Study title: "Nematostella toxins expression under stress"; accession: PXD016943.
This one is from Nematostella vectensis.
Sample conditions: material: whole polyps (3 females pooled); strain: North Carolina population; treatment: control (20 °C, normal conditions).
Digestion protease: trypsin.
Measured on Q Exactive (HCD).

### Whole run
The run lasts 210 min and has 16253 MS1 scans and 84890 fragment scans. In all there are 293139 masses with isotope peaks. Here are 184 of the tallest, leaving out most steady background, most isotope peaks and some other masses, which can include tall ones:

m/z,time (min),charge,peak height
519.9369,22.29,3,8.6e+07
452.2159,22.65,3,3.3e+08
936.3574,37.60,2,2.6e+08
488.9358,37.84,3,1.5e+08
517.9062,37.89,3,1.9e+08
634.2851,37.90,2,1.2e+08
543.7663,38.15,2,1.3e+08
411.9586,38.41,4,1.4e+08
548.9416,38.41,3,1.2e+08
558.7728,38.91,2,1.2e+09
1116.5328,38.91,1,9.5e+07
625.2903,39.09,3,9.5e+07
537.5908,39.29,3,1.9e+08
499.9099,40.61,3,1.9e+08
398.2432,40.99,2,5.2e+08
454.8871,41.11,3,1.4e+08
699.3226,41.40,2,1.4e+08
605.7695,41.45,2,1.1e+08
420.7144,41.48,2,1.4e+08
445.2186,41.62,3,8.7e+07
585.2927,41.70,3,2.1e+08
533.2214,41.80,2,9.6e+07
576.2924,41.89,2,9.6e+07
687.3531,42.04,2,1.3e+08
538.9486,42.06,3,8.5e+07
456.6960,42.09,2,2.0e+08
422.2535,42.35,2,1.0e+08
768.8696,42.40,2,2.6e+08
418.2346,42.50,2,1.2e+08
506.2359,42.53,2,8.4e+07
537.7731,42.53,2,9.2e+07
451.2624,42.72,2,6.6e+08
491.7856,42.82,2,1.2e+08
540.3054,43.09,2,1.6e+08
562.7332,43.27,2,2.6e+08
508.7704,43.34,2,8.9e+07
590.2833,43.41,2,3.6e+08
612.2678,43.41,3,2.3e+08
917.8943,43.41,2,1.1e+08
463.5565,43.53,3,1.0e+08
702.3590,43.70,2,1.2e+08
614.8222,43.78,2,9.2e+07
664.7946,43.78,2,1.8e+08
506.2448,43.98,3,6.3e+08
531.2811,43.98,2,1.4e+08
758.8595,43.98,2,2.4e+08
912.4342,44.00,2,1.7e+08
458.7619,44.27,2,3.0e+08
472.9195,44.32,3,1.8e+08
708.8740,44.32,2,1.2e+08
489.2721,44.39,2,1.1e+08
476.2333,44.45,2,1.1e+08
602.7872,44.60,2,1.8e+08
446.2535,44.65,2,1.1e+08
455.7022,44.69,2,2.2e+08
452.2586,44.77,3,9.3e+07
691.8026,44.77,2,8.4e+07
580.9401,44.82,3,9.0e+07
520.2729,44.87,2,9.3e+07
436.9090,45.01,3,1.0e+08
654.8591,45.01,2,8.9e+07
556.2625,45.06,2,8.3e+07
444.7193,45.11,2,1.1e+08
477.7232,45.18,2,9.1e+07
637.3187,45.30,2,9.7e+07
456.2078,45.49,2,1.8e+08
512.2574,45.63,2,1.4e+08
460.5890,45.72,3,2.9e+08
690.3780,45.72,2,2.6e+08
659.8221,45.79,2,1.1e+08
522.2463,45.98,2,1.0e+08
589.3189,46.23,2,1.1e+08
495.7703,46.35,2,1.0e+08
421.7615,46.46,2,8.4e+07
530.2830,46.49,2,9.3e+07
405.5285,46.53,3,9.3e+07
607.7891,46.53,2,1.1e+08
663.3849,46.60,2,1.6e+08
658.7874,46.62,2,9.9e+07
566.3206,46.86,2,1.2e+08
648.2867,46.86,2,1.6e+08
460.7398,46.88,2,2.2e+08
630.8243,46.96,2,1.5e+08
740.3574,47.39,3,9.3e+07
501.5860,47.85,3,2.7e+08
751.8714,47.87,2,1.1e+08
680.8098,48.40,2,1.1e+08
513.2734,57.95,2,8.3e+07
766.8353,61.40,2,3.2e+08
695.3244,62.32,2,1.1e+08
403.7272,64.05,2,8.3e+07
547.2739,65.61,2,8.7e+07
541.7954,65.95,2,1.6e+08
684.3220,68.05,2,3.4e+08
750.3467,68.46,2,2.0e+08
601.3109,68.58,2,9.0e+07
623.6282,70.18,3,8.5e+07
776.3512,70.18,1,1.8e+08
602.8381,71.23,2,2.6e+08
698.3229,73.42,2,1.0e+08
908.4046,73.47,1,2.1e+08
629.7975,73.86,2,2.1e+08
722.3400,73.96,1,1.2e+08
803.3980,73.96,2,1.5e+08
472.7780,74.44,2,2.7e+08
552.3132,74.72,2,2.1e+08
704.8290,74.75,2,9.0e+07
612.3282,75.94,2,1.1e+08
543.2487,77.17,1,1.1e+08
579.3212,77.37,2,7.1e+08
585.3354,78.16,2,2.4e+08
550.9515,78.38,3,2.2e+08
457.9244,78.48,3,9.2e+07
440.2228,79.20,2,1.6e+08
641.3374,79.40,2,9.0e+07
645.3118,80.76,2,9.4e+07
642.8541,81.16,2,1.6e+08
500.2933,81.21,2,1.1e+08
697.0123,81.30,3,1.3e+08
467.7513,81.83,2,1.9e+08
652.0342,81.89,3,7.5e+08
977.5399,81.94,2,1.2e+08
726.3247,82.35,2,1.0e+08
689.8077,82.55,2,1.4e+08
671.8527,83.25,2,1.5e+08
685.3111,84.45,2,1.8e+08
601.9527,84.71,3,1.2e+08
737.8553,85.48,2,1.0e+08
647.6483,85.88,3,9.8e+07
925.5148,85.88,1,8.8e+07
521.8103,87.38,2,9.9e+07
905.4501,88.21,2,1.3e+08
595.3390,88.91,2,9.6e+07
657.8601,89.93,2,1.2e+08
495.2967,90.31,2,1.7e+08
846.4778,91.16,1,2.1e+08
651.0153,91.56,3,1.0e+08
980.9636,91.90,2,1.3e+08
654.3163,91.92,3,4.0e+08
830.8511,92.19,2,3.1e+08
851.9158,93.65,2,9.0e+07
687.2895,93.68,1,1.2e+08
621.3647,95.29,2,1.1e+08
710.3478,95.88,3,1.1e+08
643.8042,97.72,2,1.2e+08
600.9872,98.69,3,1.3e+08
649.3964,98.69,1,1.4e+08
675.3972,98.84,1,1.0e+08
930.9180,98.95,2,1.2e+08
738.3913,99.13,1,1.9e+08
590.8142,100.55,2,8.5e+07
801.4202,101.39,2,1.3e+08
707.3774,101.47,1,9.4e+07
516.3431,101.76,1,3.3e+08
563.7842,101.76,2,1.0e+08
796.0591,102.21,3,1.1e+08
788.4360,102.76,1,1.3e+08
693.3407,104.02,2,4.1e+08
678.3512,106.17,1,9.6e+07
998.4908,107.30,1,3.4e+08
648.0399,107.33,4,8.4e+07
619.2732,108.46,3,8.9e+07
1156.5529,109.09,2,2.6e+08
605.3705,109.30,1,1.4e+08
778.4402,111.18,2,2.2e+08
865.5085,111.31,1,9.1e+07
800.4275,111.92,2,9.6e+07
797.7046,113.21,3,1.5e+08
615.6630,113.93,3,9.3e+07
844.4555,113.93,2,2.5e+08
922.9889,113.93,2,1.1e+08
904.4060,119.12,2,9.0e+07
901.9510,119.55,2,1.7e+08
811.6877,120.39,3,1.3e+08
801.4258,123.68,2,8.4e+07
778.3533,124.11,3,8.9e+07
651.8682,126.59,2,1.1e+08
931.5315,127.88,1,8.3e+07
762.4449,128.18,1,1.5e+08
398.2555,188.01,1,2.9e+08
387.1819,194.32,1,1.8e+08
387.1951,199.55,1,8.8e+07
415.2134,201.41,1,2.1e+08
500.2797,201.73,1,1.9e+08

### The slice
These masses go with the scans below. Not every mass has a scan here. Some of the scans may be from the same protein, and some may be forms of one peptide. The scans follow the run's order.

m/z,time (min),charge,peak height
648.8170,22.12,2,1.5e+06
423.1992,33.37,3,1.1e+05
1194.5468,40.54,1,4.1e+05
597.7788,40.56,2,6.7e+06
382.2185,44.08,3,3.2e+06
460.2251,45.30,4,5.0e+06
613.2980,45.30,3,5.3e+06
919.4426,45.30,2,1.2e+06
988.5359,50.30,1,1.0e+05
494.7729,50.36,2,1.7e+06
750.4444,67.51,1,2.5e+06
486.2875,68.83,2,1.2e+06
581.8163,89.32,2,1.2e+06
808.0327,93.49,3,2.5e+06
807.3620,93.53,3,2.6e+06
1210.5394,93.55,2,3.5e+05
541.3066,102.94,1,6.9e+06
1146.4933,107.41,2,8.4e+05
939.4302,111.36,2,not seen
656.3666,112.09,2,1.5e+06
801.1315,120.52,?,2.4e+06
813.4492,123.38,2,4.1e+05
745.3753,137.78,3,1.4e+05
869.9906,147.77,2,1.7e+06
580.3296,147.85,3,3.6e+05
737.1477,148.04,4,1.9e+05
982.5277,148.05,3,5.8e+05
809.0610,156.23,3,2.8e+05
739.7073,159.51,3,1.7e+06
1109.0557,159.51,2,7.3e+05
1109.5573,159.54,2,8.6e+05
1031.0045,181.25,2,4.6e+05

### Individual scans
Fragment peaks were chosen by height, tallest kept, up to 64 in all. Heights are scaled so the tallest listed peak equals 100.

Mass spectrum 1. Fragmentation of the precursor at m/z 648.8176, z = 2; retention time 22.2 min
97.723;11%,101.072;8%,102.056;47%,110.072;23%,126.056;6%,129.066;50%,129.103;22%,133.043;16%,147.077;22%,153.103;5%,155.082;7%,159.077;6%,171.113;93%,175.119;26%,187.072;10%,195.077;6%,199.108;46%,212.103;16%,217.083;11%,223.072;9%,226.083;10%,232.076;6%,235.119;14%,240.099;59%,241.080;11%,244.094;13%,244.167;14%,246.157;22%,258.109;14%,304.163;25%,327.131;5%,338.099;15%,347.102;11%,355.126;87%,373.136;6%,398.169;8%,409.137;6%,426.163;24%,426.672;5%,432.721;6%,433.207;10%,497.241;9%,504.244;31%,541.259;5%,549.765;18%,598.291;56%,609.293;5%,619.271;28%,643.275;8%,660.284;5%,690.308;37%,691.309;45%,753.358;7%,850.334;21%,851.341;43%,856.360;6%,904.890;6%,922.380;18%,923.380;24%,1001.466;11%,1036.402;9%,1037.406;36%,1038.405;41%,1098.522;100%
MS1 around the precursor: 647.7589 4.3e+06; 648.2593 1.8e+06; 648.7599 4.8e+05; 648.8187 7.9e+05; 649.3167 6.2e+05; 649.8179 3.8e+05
What each peak is: Q immonium at 101.072, E immonium at 102.056, a2 at 171.113, b2 at 199.108, y2-H2O at 217.083, y11++ at 549.765, y12++ at 598.291, y6 at 660.284, y10 at 1001.466, y11 at 1098.522
Likeliest peptide: TPPGAGRPEAQES
Probability correct: 0.40
Alternative assignments: something unlisted, probability 0.60

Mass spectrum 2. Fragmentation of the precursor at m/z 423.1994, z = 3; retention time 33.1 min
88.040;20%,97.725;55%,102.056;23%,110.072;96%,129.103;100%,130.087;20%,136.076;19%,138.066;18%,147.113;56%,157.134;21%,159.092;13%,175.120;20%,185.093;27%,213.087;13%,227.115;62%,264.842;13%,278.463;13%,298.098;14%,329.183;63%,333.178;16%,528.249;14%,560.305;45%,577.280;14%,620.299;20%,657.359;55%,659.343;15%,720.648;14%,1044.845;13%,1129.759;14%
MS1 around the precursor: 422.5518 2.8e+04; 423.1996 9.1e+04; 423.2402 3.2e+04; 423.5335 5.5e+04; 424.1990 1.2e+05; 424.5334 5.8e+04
What each peak is: a1 at 88.040, E immonium at 102.056, H immonium at 110.072, y1-H2O at 129.103, y1-NH3 at 130.087, y1 at 147.113, a2 at 185.093, b2 at 213.087, internal-C(+57.02)H at 298.098, y7++ at 329.183, y3 at 333.178, y10++ at 528.249, y6 at 560.305, y7 at 657.359
Likeliest peptide: DPTC(+57.02)HPGGLGEK
Probability correct: 0.90
Alternative assignments: none close

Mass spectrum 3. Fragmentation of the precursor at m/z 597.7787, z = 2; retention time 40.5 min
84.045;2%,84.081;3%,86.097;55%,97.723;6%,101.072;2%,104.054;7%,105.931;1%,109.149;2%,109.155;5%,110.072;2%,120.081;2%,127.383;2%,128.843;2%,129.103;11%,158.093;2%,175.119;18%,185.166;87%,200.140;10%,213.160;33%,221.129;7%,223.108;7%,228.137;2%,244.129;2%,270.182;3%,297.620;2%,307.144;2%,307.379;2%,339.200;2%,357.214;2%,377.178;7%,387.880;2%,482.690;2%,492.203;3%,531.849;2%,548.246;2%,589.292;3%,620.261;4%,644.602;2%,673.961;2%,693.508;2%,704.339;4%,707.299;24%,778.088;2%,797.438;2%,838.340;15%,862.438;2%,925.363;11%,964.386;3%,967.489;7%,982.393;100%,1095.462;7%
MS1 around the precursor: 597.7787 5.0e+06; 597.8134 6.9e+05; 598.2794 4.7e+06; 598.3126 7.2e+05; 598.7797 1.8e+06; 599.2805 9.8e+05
What each peak is: Q-NH3 immonium at 84.045, L/I immonium at 86.097, Q immonium at 101.072, M immonium at 104.054, y1-NH3 at 158.093, y1 at 175.119, a2 at 185.166, b2 at 213.160, b3 at 270.182, b4-H2O at 339.200, b4 at 357.214, y3 at 377.178, y9-H2O++ at 482.690, y4 at 492.203, y10++ at 548.246, y5 at 620.261, y6 at 707.299, y7 at 838.340, y8 at 925.363, y9-H2O at 964.386, y9 at 982.393, y10 at 1095.462
Likeliest peptide: VLGSMSQDSDR
Probability correct: 0.99
Alternative assignments: none close

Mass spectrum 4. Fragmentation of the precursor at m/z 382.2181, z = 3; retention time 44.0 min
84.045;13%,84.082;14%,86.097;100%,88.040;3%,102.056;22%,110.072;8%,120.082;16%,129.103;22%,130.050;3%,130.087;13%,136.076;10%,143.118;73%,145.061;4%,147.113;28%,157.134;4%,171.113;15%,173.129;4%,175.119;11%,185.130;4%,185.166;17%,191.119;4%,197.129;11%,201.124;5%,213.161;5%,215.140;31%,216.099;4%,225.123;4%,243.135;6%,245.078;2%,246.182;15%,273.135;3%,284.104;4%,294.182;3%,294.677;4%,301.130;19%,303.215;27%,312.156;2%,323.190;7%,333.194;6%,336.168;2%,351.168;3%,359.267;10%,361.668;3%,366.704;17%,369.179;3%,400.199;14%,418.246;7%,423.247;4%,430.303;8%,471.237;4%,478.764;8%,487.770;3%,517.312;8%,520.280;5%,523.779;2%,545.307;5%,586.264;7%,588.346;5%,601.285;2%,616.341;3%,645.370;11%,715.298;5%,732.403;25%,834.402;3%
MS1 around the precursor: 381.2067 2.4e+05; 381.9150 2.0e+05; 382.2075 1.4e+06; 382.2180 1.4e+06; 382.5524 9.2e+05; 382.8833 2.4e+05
What each peak is: E-H2O immonium at 84.045, K-NH3 immonium at 84.082, L/I immonium at 86.097, D immonium at 88.040, E immonium at 102.056, a2 at 143.118, internal-SG at 145.061, b2 at 171.113, internal-LS-CO at 173.129, y1 at 175.119, internal-LS at 201.124, internal-LE-CO at 215.140, internal-SGA at 216.099, internal-LE-H2O at 225.123, internal-LE at 243.135, y5++ at 294.677, y2 at 303.215, y6++ at 323.190, y7++ at 366.704, y3 at 418.246, y8++ at 423.247, y9-H2O++ at 478.764, y9++ at 487.770, y4 at 517.312, y5 at 588.346, y6 at 645.370, y7 at 732.403
Likeliest peptide: GLELSGAVDKR
Probability correct: 0.99
Alternative assignments: none close

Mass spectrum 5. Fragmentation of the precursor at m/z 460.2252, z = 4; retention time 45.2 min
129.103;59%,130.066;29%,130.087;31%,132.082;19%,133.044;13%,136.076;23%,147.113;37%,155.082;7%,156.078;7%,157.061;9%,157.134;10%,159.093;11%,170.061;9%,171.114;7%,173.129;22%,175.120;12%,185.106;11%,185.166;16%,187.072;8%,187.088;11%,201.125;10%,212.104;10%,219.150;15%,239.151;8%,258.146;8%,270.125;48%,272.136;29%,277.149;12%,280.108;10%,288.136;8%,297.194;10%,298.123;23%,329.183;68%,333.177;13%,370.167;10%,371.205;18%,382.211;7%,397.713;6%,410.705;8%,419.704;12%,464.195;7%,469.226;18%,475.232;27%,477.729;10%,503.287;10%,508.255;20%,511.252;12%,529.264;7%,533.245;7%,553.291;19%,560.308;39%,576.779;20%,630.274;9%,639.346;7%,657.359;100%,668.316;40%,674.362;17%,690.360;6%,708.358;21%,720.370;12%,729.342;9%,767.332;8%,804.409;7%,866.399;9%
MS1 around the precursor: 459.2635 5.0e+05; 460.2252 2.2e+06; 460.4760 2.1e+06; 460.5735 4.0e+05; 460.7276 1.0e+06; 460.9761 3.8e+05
Compared with scan 2, this peptide measures about 570.30 Da heavier. Recurring here: scan 2's y1, y3, y6, y7 and y7++.
What each peak is: y1-H2O at 129.103, y1-NH3 at 130.087, C(cam) immonium at 133.044, y1 at 147.113, internal-PG at 155.082, W immonium at 159.093, internal-GL at 171.114, internal-GE at 187.072, internal-PGG at 212.104, y2-H2O at 258.146, internal-RD at 272.136, b4-H2O++ at 277.149, a2 at 288.136, b2-H2O at 298.123, y7++ at 329.183, y3 at 333.177, internal-VRD at 371.205, internal-PGGLG at 382.211, y8++ at 397.713, y13+++ at 475.232, y9++ at 477.729, y5 at 503.287, y14+++ at 508.255, internal-PGGLGE at 511.252, b4-H2O at 553.291, y6 at 560.308, y11++ at 576.779, y7-H2O at 639.346, y7 at 657.359, b5-H2O at 668.316
Likeliest peptide: EWVRDPTC(+57.02)HPGGLGEK
Probability correct: 0.99
Alternative assignments: none close

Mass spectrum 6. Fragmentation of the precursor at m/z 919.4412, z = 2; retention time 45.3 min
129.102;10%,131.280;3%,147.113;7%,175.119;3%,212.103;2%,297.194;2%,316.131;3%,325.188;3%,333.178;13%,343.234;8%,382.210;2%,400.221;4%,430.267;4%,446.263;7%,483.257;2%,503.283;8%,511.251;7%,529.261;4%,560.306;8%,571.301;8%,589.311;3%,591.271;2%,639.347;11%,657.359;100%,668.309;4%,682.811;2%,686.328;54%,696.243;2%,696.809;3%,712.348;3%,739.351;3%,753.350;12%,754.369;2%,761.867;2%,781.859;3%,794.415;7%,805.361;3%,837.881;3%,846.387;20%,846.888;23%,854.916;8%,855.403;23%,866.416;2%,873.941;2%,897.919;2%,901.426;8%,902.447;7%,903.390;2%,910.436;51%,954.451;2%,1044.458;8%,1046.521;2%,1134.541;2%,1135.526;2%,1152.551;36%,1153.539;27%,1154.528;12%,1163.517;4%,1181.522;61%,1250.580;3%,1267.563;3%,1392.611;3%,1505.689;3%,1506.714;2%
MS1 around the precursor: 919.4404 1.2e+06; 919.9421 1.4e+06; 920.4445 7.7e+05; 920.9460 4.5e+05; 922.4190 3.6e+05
Same neutral mass as scan 5, in a different charge state and at about the same time. Shared peaks include that scan's y1, y3, y5, y6 and y7.
What each peak is: y1-H2O at 129.102, y1 at 147.113, internal-PGG at 212.103, b2 at 316.131, internal-PGGL at 325.188, y3 at 333.178, internal-PGGLG at 382.210, y4 at 446.263, y5 at 503.283, internal-PGGLGE at 511.251, y6 at 560.306, b4 at 571.301, b9++ at 591.271, y7-H2O at 639.347, y7 at 657.359, b11++ at 668.309, b5 at 686.328, b12++ at 696.809, y13++ at 712.348, b13++ at 753.350, y14++ at 761.867, b14++ at 781.859, y8 at 794.415, b15-NH3++ at 837.881, b15++ at 846.387, b15++ M+1 at 846.888, y15++ at 854.916, b7-H2O at 866.416, prec-H2O++ at 910.436, y9 at 954.451, b8 at 1044.458, y11-H2O at 1134.541, y11-NH3 at 1135.526, y11 at 1152.551, b9-H2O at 1163.517, b9 at 1181.522, y12 at 1267.563, b12 at 1392.611, b13 at 1505.689
Likeliest peptide: EWVRDPTC(+57.02)HPGGLGEK
Probability correct: 0.99
Alternative assignments: none close

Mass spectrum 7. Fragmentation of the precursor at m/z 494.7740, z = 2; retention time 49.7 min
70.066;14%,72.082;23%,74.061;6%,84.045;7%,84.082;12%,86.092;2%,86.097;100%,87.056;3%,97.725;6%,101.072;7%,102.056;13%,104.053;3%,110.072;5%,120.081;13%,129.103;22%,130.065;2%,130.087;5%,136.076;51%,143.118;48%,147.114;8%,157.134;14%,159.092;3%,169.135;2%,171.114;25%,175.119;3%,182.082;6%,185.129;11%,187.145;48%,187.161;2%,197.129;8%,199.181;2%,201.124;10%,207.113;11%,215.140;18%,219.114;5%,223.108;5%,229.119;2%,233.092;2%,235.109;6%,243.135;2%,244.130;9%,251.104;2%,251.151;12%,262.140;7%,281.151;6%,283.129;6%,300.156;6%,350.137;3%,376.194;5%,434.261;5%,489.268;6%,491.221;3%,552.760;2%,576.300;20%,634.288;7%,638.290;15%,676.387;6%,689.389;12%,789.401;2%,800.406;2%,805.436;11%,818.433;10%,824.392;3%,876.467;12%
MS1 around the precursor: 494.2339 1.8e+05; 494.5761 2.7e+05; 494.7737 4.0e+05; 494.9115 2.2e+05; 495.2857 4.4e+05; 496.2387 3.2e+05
Relative to scan 4, the neutral mass is about 156.10 Da lighter. Recurring here: scan 4's b2. Shifted by that mass: that scan's y2 to 147.114 (y1 here), y3 to 262.140 (y2 here), y6 to 489.268 (y5 here), y7 to 576.300 (y6 here).
What each peak is: V immonium at 72.082, E-H2O immonium at 84.045, K-NH3 immonium at 84.082, L/I immonium at 86.097, E immonium at 102.056, y1-H2O at 129.103, y1-NH3 at 130.087, a2 at 143.118, y1 at 147.114, b2 at 171.114, y2-H2O at 244.130, y2 at 262.140, b3 at 300.156, y5 at 489.268, y6 at 576.300, y7 at 689.389, y8 at 818.433
Likeliest peptide: GLELSGAVDK
Probability correct: 0.99
Alternative assignments: none close

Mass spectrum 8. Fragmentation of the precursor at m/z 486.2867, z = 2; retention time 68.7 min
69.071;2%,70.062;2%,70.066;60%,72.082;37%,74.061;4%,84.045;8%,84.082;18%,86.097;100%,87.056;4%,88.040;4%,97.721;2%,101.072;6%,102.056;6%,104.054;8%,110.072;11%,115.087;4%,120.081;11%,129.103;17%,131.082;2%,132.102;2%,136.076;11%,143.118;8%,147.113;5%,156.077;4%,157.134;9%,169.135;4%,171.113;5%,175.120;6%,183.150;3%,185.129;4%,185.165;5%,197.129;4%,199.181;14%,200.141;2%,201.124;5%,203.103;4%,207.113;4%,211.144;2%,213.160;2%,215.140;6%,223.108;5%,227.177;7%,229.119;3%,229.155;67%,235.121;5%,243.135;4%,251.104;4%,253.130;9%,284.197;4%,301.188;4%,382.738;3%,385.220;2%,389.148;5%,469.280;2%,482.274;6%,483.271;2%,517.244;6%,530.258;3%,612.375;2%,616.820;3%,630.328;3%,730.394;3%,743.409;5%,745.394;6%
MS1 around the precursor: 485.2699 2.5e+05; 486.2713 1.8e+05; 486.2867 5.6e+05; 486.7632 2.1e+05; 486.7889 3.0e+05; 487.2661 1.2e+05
What each peak is: P immonium at 70.066, E-H2O immonium at 84.045, K-NH3 immonium at 84.082, L/I immonium at 86.097, Q immonium at 101.072, E immonium at 102.056, M immonium at 104.054, y1 at 132.102, a2 at 199.181, y2-H2O at 211.144, b2 at 227.177, y2 at 229.155, internal-QEM at 389.148, internal-KQEM at 517.244, b5 at 612.375, b6 at 743.409, y6 at 745.394
Likeliest peptide: ILKQEMPL
Probability correct: 0.85
Alternative assignments: something unlisted, probability 0.15

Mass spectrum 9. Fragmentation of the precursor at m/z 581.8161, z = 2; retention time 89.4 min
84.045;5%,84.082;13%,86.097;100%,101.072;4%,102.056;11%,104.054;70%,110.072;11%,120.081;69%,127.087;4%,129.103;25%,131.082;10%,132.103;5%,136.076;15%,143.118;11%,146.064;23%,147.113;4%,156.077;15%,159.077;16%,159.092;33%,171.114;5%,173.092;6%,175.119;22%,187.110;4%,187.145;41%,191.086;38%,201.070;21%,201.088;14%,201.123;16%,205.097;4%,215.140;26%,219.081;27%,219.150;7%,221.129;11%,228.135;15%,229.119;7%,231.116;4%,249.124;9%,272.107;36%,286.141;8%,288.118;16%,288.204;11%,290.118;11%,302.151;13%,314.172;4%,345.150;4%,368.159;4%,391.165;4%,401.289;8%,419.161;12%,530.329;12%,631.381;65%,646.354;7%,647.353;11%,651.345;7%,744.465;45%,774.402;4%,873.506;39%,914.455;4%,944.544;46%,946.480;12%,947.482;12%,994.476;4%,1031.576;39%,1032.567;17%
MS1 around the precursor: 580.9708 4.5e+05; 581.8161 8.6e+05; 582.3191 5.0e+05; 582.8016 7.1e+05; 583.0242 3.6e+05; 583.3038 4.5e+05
What each peak is: E-H2O immonium at 84.045, L/I immonium at 86.097, E immonium at 102.056, M immonium at 104.054, internal-SA-CO at 131.082, internal-SA at 159.077, internal-AE-CO at 173.092, y1 at 175.119, internal-IT-CO at 187.145, a2 at 191.086, b2-H2O at 201.070, internal-AE at 201.088, internal-IT at 215.140, b2 at 219.081, b3-H2O at 272.107, internal-SAE at 288.118, y2 at 288.204, b3 at 290.118, internal-AEI at 314.172, a4 at 391.165, y3 at 401.289, b4 at 419.161, y4 at 530.329, y5 at 631.381, y6 at 744.465, y7 at 873.506, y8 at 944.544, y9 at 1031.576
Likeliest peptide: MSAEITEIIR
Probability correct: 0.99
Alternative assignments: none close

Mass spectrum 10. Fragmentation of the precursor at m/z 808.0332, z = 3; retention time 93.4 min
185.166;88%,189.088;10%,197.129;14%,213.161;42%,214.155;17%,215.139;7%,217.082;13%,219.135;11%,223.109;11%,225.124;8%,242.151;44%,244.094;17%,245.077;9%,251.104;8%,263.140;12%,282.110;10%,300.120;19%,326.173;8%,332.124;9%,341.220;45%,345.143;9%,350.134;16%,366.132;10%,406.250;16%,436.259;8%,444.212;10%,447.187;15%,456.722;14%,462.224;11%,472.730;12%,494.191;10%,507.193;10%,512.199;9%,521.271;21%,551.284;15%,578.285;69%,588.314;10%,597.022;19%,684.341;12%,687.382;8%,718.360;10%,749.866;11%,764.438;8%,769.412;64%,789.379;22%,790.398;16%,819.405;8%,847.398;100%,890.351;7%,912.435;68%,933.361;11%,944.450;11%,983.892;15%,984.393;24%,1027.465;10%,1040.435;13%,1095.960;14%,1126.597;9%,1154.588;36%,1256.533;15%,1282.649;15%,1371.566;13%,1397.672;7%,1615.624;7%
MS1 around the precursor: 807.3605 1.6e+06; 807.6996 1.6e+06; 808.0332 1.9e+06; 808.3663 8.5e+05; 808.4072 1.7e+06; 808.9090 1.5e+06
What each peak is: a2 at 185.166, b2 at 213.161, b3 at 341.220, internal-SYD at 366.132, y3 at 406.250, y7++ at 456.722, internal-DPMY at 507.193, y5 at 684.341, y7 at 912.435, y16++ at 933.361, y17++ at 983.892, y17++ M+1 at 984.393, y8 at 1027.465, y18++ at 1040.435, y19-NH3++ at 1095.960, y11 at 1256.533, y12 at 1371.566, y14 at 1615.624
Likeliest peptide: VLQLTSYDEDGGDDPMYDMKK selected as M+2
Probability correct: 0.99
Alternative assignments: none close

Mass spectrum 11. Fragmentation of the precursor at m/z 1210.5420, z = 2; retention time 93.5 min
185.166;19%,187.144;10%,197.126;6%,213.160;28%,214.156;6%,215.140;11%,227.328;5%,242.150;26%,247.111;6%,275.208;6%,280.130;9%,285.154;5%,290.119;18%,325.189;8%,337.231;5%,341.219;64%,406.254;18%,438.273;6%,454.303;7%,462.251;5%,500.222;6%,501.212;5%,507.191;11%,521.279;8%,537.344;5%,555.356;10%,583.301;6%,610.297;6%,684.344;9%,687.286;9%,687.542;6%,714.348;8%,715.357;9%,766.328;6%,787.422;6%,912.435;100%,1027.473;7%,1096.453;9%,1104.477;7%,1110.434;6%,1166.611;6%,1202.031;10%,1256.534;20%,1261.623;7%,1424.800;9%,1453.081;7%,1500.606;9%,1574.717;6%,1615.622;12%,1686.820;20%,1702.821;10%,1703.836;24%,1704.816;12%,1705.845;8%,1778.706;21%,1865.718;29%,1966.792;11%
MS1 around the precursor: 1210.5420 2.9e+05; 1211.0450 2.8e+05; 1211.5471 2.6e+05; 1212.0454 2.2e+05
What each peak is: a2 at 185.166, internal-LT-CO at 187.144, b2 at 213.160, internal-LQ-CO at 214.156, internal-LT at 215.140, internal-LQ at 242.150, y2 at 275.208, b3 at 341.219, y3 at 406.254, b4 at 454.303, internal-DPMY at 507.191, y4 at 521.279, b5-H2O at 537.344, b5 at 555.356, y5 at 684.344, internal-PMYDMK at 766.328, b7-H2O at 787.422, y7 at 912.435, y8 at 1027.473, y19++ at 1104.477, prec-NH3++ at 1202.031, y11 at 1256.534, y13 at 1500.606, y14 at 1615.622, y15 at 1778.706, y16 at 1865.718, y17 at 1966.792
Likeliest peptide: VLQLTSYDEDGGDDPMYDMKK
Probability correct: 0.99
Alternative assignments: none close

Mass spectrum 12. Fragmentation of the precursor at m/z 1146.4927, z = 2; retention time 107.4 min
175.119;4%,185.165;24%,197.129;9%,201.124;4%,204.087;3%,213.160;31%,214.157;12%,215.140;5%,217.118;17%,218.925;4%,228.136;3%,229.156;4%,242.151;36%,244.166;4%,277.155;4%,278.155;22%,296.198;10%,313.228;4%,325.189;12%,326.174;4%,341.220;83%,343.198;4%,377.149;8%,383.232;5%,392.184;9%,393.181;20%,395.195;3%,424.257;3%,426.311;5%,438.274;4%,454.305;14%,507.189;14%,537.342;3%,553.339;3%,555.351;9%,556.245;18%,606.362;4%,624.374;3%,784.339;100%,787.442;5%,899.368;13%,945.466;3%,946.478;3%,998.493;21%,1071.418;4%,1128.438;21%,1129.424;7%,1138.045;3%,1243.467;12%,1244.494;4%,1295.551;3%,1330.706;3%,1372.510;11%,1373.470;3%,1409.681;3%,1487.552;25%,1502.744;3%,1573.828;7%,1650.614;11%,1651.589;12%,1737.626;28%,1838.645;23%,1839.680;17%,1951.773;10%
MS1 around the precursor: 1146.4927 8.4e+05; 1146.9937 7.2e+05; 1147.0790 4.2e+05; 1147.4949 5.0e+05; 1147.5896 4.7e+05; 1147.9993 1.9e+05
Compared with scan 11, the neutral mass is about 128.10 Da lighter. Recurring here: that scan's b2, b3, b4 and b5. Shifted by that mass: that scan's y3 to 278.155 (y2 here), y4 to 393.181 (y3 here), y5 to 556.245 (y4 here), y7 to 784.339 (y6 here), y8 to 899.368 (y7 here).
What each peak is: a2 at 185.165, internal-LT-H2O at 197.129, b2 at 213.160, internal-LQ-CO at 214.157, internal-LT at 215.140, internal-LQ at 242.151, y2 at 278.155, a3 at 313.228, internal-QLT-H2O at 325.189, b3 at 341.220, internal-QLT at 343.198, y3 at 393.181, a4 at 426.311, b4 at 454.305, b5-H2O at 537.342, b5 at 555.351, y4 at 556.245, b6-H2O at 624.374, y6 at 784.339, b7-H2O at 787.442, y7 at 899.368, y9 at 1071.418, y10 at 1128.438, y11 at 1243.467, y12 at 1372.510, y13 at 1487.552, y14 at 1650.614, y15 at 1737.626, y17 at 1951.773
Likeliest peptide: VLQLTSYDEDGGDDPMYDMK
Probability correct: 0.99
Alternative assignments: none close

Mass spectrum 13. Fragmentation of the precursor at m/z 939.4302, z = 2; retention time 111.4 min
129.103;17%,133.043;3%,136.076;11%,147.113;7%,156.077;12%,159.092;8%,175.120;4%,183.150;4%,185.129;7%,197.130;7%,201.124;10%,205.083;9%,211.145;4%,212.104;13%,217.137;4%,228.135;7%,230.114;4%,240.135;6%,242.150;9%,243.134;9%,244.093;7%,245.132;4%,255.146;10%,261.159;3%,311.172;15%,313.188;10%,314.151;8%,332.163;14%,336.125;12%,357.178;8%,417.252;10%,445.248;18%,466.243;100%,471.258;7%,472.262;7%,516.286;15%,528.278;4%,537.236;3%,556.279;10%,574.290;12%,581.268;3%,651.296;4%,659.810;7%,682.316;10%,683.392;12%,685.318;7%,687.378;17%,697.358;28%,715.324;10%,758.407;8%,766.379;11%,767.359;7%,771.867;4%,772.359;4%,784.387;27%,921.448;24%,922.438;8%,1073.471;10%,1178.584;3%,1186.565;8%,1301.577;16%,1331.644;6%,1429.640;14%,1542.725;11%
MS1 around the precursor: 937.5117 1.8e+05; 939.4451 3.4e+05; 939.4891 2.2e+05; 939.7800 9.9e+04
What each peak is: C(cam) immonium at 133.043, y2 at 205.083, y3 at 336.125, b9++ at 537.236, b11++ at 651.296, b6 at 683.392, b12++ at 715.324, b13++ at 771.867, b9 at 1073.471, b10 at 1186.565, b11 at 1301.577, b12 at 1429.640, b13 at 1542.725
Likeliest peptide: ARVEQVC(+57.02)DDLDQLMGE
Probability correct: 0.90
Alternative assignments: none close

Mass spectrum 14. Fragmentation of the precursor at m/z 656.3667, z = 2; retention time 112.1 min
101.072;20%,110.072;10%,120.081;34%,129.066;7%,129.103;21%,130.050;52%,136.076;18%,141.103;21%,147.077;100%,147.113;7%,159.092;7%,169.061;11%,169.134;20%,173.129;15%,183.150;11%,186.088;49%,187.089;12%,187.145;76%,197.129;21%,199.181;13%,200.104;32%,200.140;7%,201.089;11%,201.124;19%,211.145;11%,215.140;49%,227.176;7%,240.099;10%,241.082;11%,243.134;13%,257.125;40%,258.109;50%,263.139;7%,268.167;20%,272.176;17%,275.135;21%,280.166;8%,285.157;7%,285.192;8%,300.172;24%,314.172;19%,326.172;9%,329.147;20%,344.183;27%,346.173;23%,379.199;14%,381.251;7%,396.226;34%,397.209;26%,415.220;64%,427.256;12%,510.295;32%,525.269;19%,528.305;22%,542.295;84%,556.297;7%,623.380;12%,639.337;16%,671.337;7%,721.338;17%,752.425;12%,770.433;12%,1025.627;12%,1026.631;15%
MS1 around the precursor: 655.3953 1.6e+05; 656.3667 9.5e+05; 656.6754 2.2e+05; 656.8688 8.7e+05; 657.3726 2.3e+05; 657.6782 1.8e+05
What each peak is: Q immonium at 101.072, y1-H2O at 129.066, y1-NH3 at 130.050, y1 at 147.077, a2 at 187.145, b2-H2O at 197.129, internal-IL-CO at 199.181, internal-AQ at 200.104, internal-EA at 201.089, b2 at 215.140, internal-IL at 227.176, internal-IE at 243.134, y2-H2O at 257.125, y2-NH3 at 258.109, internal-PVA at 268.167, y2 at 275.135, internal-IEA at 314.172, b3-H2O at 326.172, y3-NH3 at 329.147, b3 at 344.183, y3 at 346.173, internal-PVAQ at 396.226, b4-H2O at 397.209, b4 at 415.220, internal-IEAI at 427.256, b5-H2O at 510.295, y5-NH3 at 525.269, b5 at 528.305, y5 at 542.295, b6-H2O at 623.380, y6 at 671.337, b7-H2O at 752.425, b7 at 770.433
Likeliest peptide: TIEAILEPVAQQ
Probability correct: 0.99
Alternative assignments: none close

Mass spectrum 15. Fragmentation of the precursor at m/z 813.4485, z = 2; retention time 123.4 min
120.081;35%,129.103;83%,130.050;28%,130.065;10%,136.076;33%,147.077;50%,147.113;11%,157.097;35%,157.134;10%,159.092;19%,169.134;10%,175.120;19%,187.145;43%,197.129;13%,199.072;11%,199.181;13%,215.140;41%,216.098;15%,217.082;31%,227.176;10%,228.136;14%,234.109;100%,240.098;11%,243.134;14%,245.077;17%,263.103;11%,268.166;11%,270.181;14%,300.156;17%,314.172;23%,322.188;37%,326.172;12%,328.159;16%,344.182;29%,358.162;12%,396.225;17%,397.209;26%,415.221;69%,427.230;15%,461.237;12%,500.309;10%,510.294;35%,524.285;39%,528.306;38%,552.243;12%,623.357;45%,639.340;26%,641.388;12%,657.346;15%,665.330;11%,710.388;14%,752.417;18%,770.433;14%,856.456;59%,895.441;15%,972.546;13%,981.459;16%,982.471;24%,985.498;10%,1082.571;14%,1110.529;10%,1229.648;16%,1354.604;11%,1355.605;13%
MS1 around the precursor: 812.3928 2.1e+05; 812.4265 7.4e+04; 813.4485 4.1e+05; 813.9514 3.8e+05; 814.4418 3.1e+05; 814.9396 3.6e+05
Against scan 14, this peptide measures about 314.16 Da heavier. The peaks in common include scan 14's b2, b3, b4, b5, b7 and y1. Moved by the same mass: scan 14's y5 to 856.456 (y8 here), y6 to 985.498 (y9 here).
What each peak is: y1-NH3 at 130.050, y1 at 147.077, a2 at 187.145, b2-H2O at 197.129, internal-IL-CO at 199.181, b2 at 215.140, y2-H2O at 216.098, y2-NH3 at 217.082, internal-IL at 227.176, internal-QV at 228.136, y2 at 234.109, internal-IE at 243.134, internal-PVA at 268.166, internal-IEA at 314.172, b3-H2O at 326.172, b3 at 344.182, internal-PVAQ at 396.225, b4-H2O at 397.209, b4 at 415.221, internal-VAQQ at 427.230, y4 at 461.237, a5 at 500.309, b5-H2O at 510.294, internal-PVAQQ at 524.285, b5 at 528.306, internal-PVAQQV at 623.357, b6 at 641.388, b7-H2O at 752.417, b7 at 770.433, y8 at 856.456, y9 at 985.498
Likeliest peptide: TIEAILEPVAQQVSQ
Probability correct: 0.99
Alternative assignments: none close

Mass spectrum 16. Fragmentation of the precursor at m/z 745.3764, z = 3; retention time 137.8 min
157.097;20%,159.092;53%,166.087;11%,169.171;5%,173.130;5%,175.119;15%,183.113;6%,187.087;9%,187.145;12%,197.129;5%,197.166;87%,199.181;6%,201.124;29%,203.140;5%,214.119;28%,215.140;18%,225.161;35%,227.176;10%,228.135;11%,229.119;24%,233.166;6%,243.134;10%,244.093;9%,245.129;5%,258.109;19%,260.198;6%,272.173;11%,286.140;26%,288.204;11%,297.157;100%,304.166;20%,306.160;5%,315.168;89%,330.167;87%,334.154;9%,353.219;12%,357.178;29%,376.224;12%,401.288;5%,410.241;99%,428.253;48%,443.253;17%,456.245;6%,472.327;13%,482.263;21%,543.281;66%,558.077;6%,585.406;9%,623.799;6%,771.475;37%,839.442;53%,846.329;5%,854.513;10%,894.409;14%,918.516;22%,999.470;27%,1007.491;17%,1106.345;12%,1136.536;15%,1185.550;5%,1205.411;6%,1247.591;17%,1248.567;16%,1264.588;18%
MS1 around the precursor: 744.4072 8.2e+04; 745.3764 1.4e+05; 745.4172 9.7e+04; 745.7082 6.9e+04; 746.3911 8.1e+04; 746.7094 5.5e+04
What each peak is: y1 at 175.119, a2 at 201.124, b2 at 229.119, y2 at 288.204, b3 at 357.178, y3 at 401.288, a4 at 428.253, b4 at 456.245, y4 at 472.327, y5 at 585.406, y7 at 771.475, b7 at 846.329, y8-CH4SO at 854.513, y8 at 918.516
Likeliest peptide: VEQVC(+57.02)DDLDQLM(+15.99)GELALLR selected as M+1
Probability correct: 0.90
Alternative assignments: none close

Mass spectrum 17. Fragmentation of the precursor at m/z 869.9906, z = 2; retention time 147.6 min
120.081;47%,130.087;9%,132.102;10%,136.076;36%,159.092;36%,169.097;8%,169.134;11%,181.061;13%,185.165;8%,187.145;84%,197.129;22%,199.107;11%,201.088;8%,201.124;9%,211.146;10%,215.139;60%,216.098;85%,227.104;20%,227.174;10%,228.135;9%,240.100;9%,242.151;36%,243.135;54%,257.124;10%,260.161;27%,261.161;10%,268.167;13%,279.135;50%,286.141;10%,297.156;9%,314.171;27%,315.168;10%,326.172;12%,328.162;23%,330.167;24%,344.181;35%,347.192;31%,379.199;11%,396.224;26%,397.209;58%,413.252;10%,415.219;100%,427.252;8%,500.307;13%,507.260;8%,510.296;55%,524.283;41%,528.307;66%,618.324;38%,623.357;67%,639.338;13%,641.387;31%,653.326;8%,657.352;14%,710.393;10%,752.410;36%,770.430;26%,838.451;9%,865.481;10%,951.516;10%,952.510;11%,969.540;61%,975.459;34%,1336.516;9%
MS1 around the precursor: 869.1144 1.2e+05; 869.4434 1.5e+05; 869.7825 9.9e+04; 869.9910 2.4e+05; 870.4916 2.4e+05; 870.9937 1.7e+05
Against scan 15, this peptide measures about 113.08 Da heavier. The peaks in common include scan 15's b2, b3, b4, b5, b6 and b7. Shifted by that mass: scan 15's y1 to 260.161 (y2 here), y2 to 347.192 (y3 here), y8 to 969.540 (y9 here).
What each peak is: y1 at 132.102, a2 at 187.145, b2-H2O at 197.129, internal-EP-CO at 199.107, internal-EA at 201.088, b2 at 215.139, internal-SQ at 216.098, internal-EP at 227.104, internal-IL at 227.174, internal-QV at 228.135, y2-H2O at 242.151, y2-NH3 at 243.135, internal-QQ at 257.124, y2 at 260.161, internal-PVA at 268.167, internal-QVS-H2O at 297.156, internal-IEA at 314.171, internal-QVS at 315.168, b3-H2O at 326.172, internal-AQQ at 328.162, y3-NH3 at 330.167, b3 at 344.181, y3 at 347.192, internal-PVAQ at 396.224, b4-H2O at 397.209, b4 at 415.219, internal-IEAI at 427.252, a5 at 500.307, b5-H2O at 510.296, internal-PVAQQ at 524.283, b5 at 528.307, b6 at 641.387, b7 at 770.430, y9-NH3 at 952.510, y9 at 969.540
Likeliest peptide: TIEAILEPVAQQVSQL
Probability correct: 0.99
Alternative assignments: none close

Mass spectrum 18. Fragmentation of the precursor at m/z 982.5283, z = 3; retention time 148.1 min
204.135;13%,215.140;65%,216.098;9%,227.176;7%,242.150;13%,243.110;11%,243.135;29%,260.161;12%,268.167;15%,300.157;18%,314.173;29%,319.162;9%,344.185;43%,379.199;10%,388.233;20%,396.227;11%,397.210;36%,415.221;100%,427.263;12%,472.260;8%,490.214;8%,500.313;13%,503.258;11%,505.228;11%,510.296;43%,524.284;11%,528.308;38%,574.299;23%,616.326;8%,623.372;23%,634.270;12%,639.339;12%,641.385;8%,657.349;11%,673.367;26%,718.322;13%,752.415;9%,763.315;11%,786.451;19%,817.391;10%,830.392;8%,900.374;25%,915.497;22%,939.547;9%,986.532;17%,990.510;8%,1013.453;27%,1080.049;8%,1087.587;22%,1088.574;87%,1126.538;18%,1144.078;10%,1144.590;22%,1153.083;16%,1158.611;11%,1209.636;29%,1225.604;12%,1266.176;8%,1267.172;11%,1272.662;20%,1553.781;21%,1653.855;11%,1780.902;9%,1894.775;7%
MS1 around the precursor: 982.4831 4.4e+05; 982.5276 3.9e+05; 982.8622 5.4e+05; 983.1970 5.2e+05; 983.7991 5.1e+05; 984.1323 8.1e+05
Compared with scan 17, the neutral mass is about 1206.60 Da heavier. The peaks in common include that scan's b2, b3, b4, b5 and b6. Shifted by that mass: that scan's y3 to 1553.781 (y14 here).
What each peak is: y2 at 204.135, b2 at 215.140, internal-SQ at 216.098, internal-IL at 227.176, internal-QL at 242.150, internal-IE at 243.135, internal-PVA at 268.167, internal-IEA at 314.173, y3 at 319.162, b3 at 344.185, internal-PVAQ at 396.227, b4-H2O at 397.210, b4 at 415.221, a5 at 500.313, y5 at 505.228, b5-H2O at 510.296, internal-PVAQQ at 524.284, b5 at 528.308, b6-H2O at 623.372, y6 at 634.270, b6 at 641.385, b7-H2O at 752.415, y7 at 763.315, y8 at 900.374, y18++ at 990.510, y9 at 1013.453, y20-NH3++ at 1080.049, y20++ at 1088.574, y10 at 1126.538, y21-H2O++ at 1144.078, y21-NH3++ at 1144.590, y21++ at 1153.083, y22++ at 1209.636, y11 at 1225.604, y23++ at 1266.176, y14 at 1553.781, y16 at 1780.902
Likeliest peptide: TIEAILEPVAQQVSQLVILHEEGEDGK
Probability correct: 0.99
Alternative assignments: none close

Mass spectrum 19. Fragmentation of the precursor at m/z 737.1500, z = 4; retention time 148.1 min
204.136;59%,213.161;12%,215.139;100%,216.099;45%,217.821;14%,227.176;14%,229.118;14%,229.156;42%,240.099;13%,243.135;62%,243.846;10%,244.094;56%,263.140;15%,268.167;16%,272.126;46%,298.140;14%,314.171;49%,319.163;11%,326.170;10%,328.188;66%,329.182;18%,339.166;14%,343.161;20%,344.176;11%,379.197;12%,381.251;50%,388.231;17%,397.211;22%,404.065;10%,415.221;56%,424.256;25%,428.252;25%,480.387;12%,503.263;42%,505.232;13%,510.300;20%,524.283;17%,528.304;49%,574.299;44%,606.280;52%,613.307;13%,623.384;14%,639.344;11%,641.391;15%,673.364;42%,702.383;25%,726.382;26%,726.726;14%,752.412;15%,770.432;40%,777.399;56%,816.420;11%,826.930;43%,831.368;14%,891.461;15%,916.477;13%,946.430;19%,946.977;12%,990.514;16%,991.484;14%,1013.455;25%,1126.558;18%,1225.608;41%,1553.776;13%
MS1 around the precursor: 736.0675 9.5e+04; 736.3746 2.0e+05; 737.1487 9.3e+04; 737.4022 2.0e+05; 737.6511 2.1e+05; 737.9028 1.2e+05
Same neutral mass as scan 18, at another charge and at about the same time. The peaks in common include scan 18's y2, y3, y5, y9, y10, y11, y14 and y18++.
What each peak is: y2 at 204.136, b2 at 215.139, internal-PVA at 268.167, internal-IEA at 314.171, y3 at 319.163, b3-H2O at 326.170, internal-SQL at 329.182, b3 at 344.176, b4-H2O at 397.211, b4 at 415.221, internal-VSQL at 428.252, y5 at 505.232, b5-H2O at 510.300, internal-PVAQQ at 524.283, b5 at 528.304, y11++ at 613.307, b6-H2O at 623.384, b6 at 641.391, b7-H2O at 752.412, b7 at 770.432, y14++ at 777.399, y15++ at 826.930, y18++ at 990.514, y9 at 1013.455, y10 at 1126.558, y11 at 1225.608, y14 at 1553.776
Likeliest peptide: TIEAILEPVAQQVSQLVILHEEGEDGK
Probability correct: 0.99
Alternative assignments: none close

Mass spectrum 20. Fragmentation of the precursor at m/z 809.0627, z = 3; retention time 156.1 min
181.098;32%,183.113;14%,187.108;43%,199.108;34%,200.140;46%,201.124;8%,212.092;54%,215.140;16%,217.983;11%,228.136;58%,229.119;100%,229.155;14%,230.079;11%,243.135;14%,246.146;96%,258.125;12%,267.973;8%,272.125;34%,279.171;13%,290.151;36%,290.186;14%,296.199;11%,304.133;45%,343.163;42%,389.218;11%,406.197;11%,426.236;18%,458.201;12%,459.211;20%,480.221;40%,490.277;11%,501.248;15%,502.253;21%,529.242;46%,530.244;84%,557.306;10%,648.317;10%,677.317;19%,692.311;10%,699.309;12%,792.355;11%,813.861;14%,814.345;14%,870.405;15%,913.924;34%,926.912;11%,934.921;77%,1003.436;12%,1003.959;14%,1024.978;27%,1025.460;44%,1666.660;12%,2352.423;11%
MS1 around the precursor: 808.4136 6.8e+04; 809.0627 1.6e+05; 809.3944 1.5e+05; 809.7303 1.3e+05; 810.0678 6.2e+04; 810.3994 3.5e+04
What each peak is: none
Likeliest peptide: unidentified

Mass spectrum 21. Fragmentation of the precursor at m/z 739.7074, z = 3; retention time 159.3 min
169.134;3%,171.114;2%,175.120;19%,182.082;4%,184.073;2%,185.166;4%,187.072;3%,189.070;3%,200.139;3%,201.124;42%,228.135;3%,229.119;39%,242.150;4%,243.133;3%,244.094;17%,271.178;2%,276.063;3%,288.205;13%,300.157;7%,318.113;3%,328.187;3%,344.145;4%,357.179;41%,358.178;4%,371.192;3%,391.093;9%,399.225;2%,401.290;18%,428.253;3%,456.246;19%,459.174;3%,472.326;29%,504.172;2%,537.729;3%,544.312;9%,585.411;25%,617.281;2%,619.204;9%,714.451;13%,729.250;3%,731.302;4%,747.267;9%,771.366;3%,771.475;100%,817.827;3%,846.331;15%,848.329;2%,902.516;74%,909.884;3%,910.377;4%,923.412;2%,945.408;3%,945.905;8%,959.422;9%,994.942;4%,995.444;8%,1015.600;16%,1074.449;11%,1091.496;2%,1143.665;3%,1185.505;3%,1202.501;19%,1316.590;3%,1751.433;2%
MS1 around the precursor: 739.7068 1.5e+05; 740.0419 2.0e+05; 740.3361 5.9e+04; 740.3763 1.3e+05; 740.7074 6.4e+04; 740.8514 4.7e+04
What each peak is: y1 at 175.120, internal-GE at 187.072, internal-MG at 189.070, internal-QV-CO at 200.139, a2 at 201.124, internal-QV at 228.135, b2 at 229.119, internal-QL at 242.150, internal-EL at 243.133, internal-DQ at 244.094, y2-NH3 at 271.178, y2 at 288.205, internal-GEL at 300.157, internal-MGE at 318.113, internal-DDL at 344.145, b3 at 357.179, internal-GELA at 371.192, internal-C(+57.02)DD at 391.093, y3 at 401.290, a4 at 428.253, b4 at 456.246, internal-DDLD at 459.174, y4 at 472.326, y5 at 585.411, y6 at 714.451, b6 at 731.302, y7 at 771.475, b7 at 846.331, y8 at 902.516, b8 at 959.422, y9 at 1015.600, b9 at 1074.449, y10 at 1143.665, b10 at 1202.501
Likeliest peptide: VEQVC(+57.02)DDLDQLMGELALLR
Probability correct: 0.99
Alternative assignments: none close

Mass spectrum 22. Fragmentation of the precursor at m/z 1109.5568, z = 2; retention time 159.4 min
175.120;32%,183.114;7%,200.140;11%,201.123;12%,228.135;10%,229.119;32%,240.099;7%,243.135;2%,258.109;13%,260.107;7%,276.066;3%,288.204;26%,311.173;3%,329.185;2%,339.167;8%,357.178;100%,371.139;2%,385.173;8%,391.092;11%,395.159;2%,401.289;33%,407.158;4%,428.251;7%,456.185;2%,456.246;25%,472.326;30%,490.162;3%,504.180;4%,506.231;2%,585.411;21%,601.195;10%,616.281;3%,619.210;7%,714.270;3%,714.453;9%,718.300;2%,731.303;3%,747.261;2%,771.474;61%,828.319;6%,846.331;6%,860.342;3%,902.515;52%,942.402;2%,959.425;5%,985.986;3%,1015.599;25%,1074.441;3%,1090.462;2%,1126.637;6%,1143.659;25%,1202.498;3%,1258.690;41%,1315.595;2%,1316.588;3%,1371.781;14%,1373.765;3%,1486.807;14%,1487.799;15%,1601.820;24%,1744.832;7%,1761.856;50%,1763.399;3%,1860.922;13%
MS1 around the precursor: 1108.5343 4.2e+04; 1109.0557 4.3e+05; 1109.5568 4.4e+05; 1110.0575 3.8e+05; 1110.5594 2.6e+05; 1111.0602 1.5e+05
What each peak is: y1 at 175.120, internal-QV-CO at 200.140, a2 at 201.123, internal-QV at 228.135, b2 at 229.119, internal-EQ-H2O at 240.099, internal-EL at 243.135, internal-EQ at 258.109, internal-VC(+57.02) at 260.107, internal-C(+57.02)D at 276.066, y2 at 288.204, a3 at 329.185, b3-H2O at 339.167, b3 at 357.178, internal-C(+57.02)DD at 391.092, y3 at 401.289, a4 at 428.251, b4 at 456.246, y4 at 472.326, internal-VC(+57.02)DD at 490.162, internal-C(+57.02)DDL at 504.180, y5 at 585.411, b5 at 616.281, y6 at 714.453, b6 at 731.303, y7 at 771.474, b7-H2O at 828.319, b7 at 846.331, y8 at 902.515, b8 at 959.425, y17-H2O++ at 985.986, y9 at 1015.599, b9 at 1074.441, y10-NH3 at 1126.637, y10 at 1143.659, b10 at 1202.498, y11 at 1258.690, b11 at 1315.595, b11 M+1 at 1316.588, y12 at 1371.781, y13 at 1486.807, y13 M+1 at 1487.799, y14 at 1601.820, y15-NH3 at 1744.832, y15 at 1761.856, y16 at 1860.922
Likeliest peptide: VEQVC(+57.02)DDLDQLMGELALLR selected as M+1
Probability correct: 0.99
Alternative assignments: none close

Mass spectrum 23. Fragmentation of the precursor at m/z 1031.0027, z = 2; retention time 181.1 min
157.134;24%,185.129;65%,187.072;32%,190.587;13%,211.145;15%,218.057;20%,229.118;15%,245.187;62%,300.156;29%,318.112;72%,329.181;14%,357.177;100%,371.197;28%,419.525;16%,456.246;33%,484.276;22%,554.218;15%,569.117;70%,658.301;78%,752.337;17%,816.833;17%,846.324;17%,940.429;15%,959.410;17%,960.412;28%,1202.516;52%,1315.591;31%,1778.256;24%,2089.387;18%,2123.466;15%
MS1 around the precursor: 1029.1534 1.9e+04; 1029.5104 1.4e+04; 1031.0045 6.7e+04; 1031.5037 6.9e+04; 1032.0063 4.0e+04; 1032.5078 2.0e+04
Relative to scan 21, the neutral mass is about 156.11 Da lighter. Shared peaks include that scan's b2, b3, b4, b7, b8 and b10. Shifted by that mass: scan 21's y3 to 245.187 (y2 here).
What each peak is: b2 at 229.118, y2 at 245.187, internal-GEL at 300.156, internal-MGE at 318.112, a3 at 329.181, b3 at 357.177, b4 at 456.246, b7 at 846.324, b8 at 959.410, b10 at 1202.516, b11 at 1315.591
Likeliest peptide: VEQVC(+57.02)DDLDQLMGELALL
Probability correct: 0.90
Alternative assignments: none close

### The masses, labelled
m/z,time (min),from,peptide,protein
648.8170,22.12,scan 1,TPPGAGRPEAQES (only a guess),"Vinculin (A7SKI3), if the peptide is right"
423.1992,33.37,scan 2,DPTC(+57.02)HPGGLGEK,Vinculin (A7SKI3)
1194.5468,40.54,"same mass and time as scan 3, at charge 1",VLGSMSQDSDR,Vinculin (A7SKI3)
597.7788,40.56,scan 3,VLGSMSQDSDR,Vinculin (A7SKI3)
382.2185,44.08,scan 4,GLELSGAVDKR,Vinculin (A7SKI3)
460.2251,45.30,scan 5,EWVRDPTC(+57.02)HPGGLGEK,Vinculin (A7SKI3)
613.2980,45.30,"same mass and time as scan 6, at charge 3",EWVRDPTC(+57.02)HPGGLGEK,Vinculin (A7SKI3)
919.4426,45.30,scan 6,EWVRDPTC(+57.02)HPGGLGEK,Vinculin (A7SKI3)
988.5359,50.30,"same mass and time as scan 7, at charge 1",GLELSGAVDK,Vinculin (A7SKI3)
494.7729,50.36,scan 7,GLELSGAVDK,Vinculin (A7SKI3)
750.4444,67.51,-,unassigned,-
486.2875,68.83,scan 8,ILKQEMPL,Vinculin (A7SKI3)
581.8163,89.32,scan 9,MSAEITEIIR,Vinculin (A7SKI3)
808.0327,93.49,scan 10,VLQLTSYDEDGGDDPMYDMKK selected as M+2,Vinculin (A7SKI3)
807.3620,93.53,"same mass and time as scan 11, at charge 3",VLQLTSYDEDGGDDPMYDMKK,Vinculin (A7SKI3)
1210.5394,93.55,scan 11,VLQLTSYDEDGGDDPMYDMKK,Vinculin (A7SKI3)
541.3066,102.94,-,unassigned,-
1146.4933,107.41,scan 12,VLQLTSYDEDGGDDPMYDMK,Vinculin (A7SKI3)
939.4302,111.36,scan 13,ARVEQVC(+57.02)DDLDQLMGE,Vinculin (A7SKI3)
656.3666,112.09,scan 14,TIEAILEPVAQQ,Vinculin (A7SKI3)
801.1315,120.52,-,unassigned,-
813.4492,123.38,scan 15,TIEAILEPVAQQVSQ,Vinculin (A7SKI3)
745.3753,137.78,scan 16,VEQVC(+57.02)DDLDQLM(+15.99)GELALLR selected as M+1,Vinculin (A7SKI3)
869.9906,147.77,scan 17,TIEAILEPVAQQVSQL,Vinculin (A7SKI3)
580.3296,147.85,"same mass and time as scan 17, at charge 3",TIEAILEPVAQQVSQL,Vinculin (A7SKI3)
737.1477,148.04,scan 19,TIEAILEPVAQQVSQLVILHEEGEDGK,Vinculin (A7SKI3)
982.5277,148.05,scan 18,TIEAILEPVAQQVSQLVILHEEGEDGK,Vinculin (A7SKI3)
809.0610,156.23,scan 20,unassigned,-
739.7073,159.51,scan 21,VEQVC(+57.02)DDLDQLMGELALLR,Vinculin (A7SKI3)
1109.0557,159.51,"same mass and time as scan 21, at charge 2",VEQVC(+57.02)DDLDQLMGELALLR,Vinculin (A7SKI3)
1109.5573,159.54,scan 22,VEQVC(+57.02)DDLDQLMGELALLR selected as M+1,Vinculin (A7SKI3)
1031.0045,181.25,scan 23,VEQVC(+57.02)DDLDQLMGELALL,Vinculin (A7SKI3)

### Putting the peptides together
- Scans 2, 3, 4, 5, 6, 7, 8, 9, 10, 11, 12, 13, 14, 15, 16, 17, 18, 19, 21, 22 and 23: 16 peptides of Vinculin (NEMVEDRAFT_v1g245872, A7SKI3). These scans cover residues 8-34, 68-75, 234-264, 278-293, 304-335 and 345-355 of its 901 residues. Scan 1 may belong here too.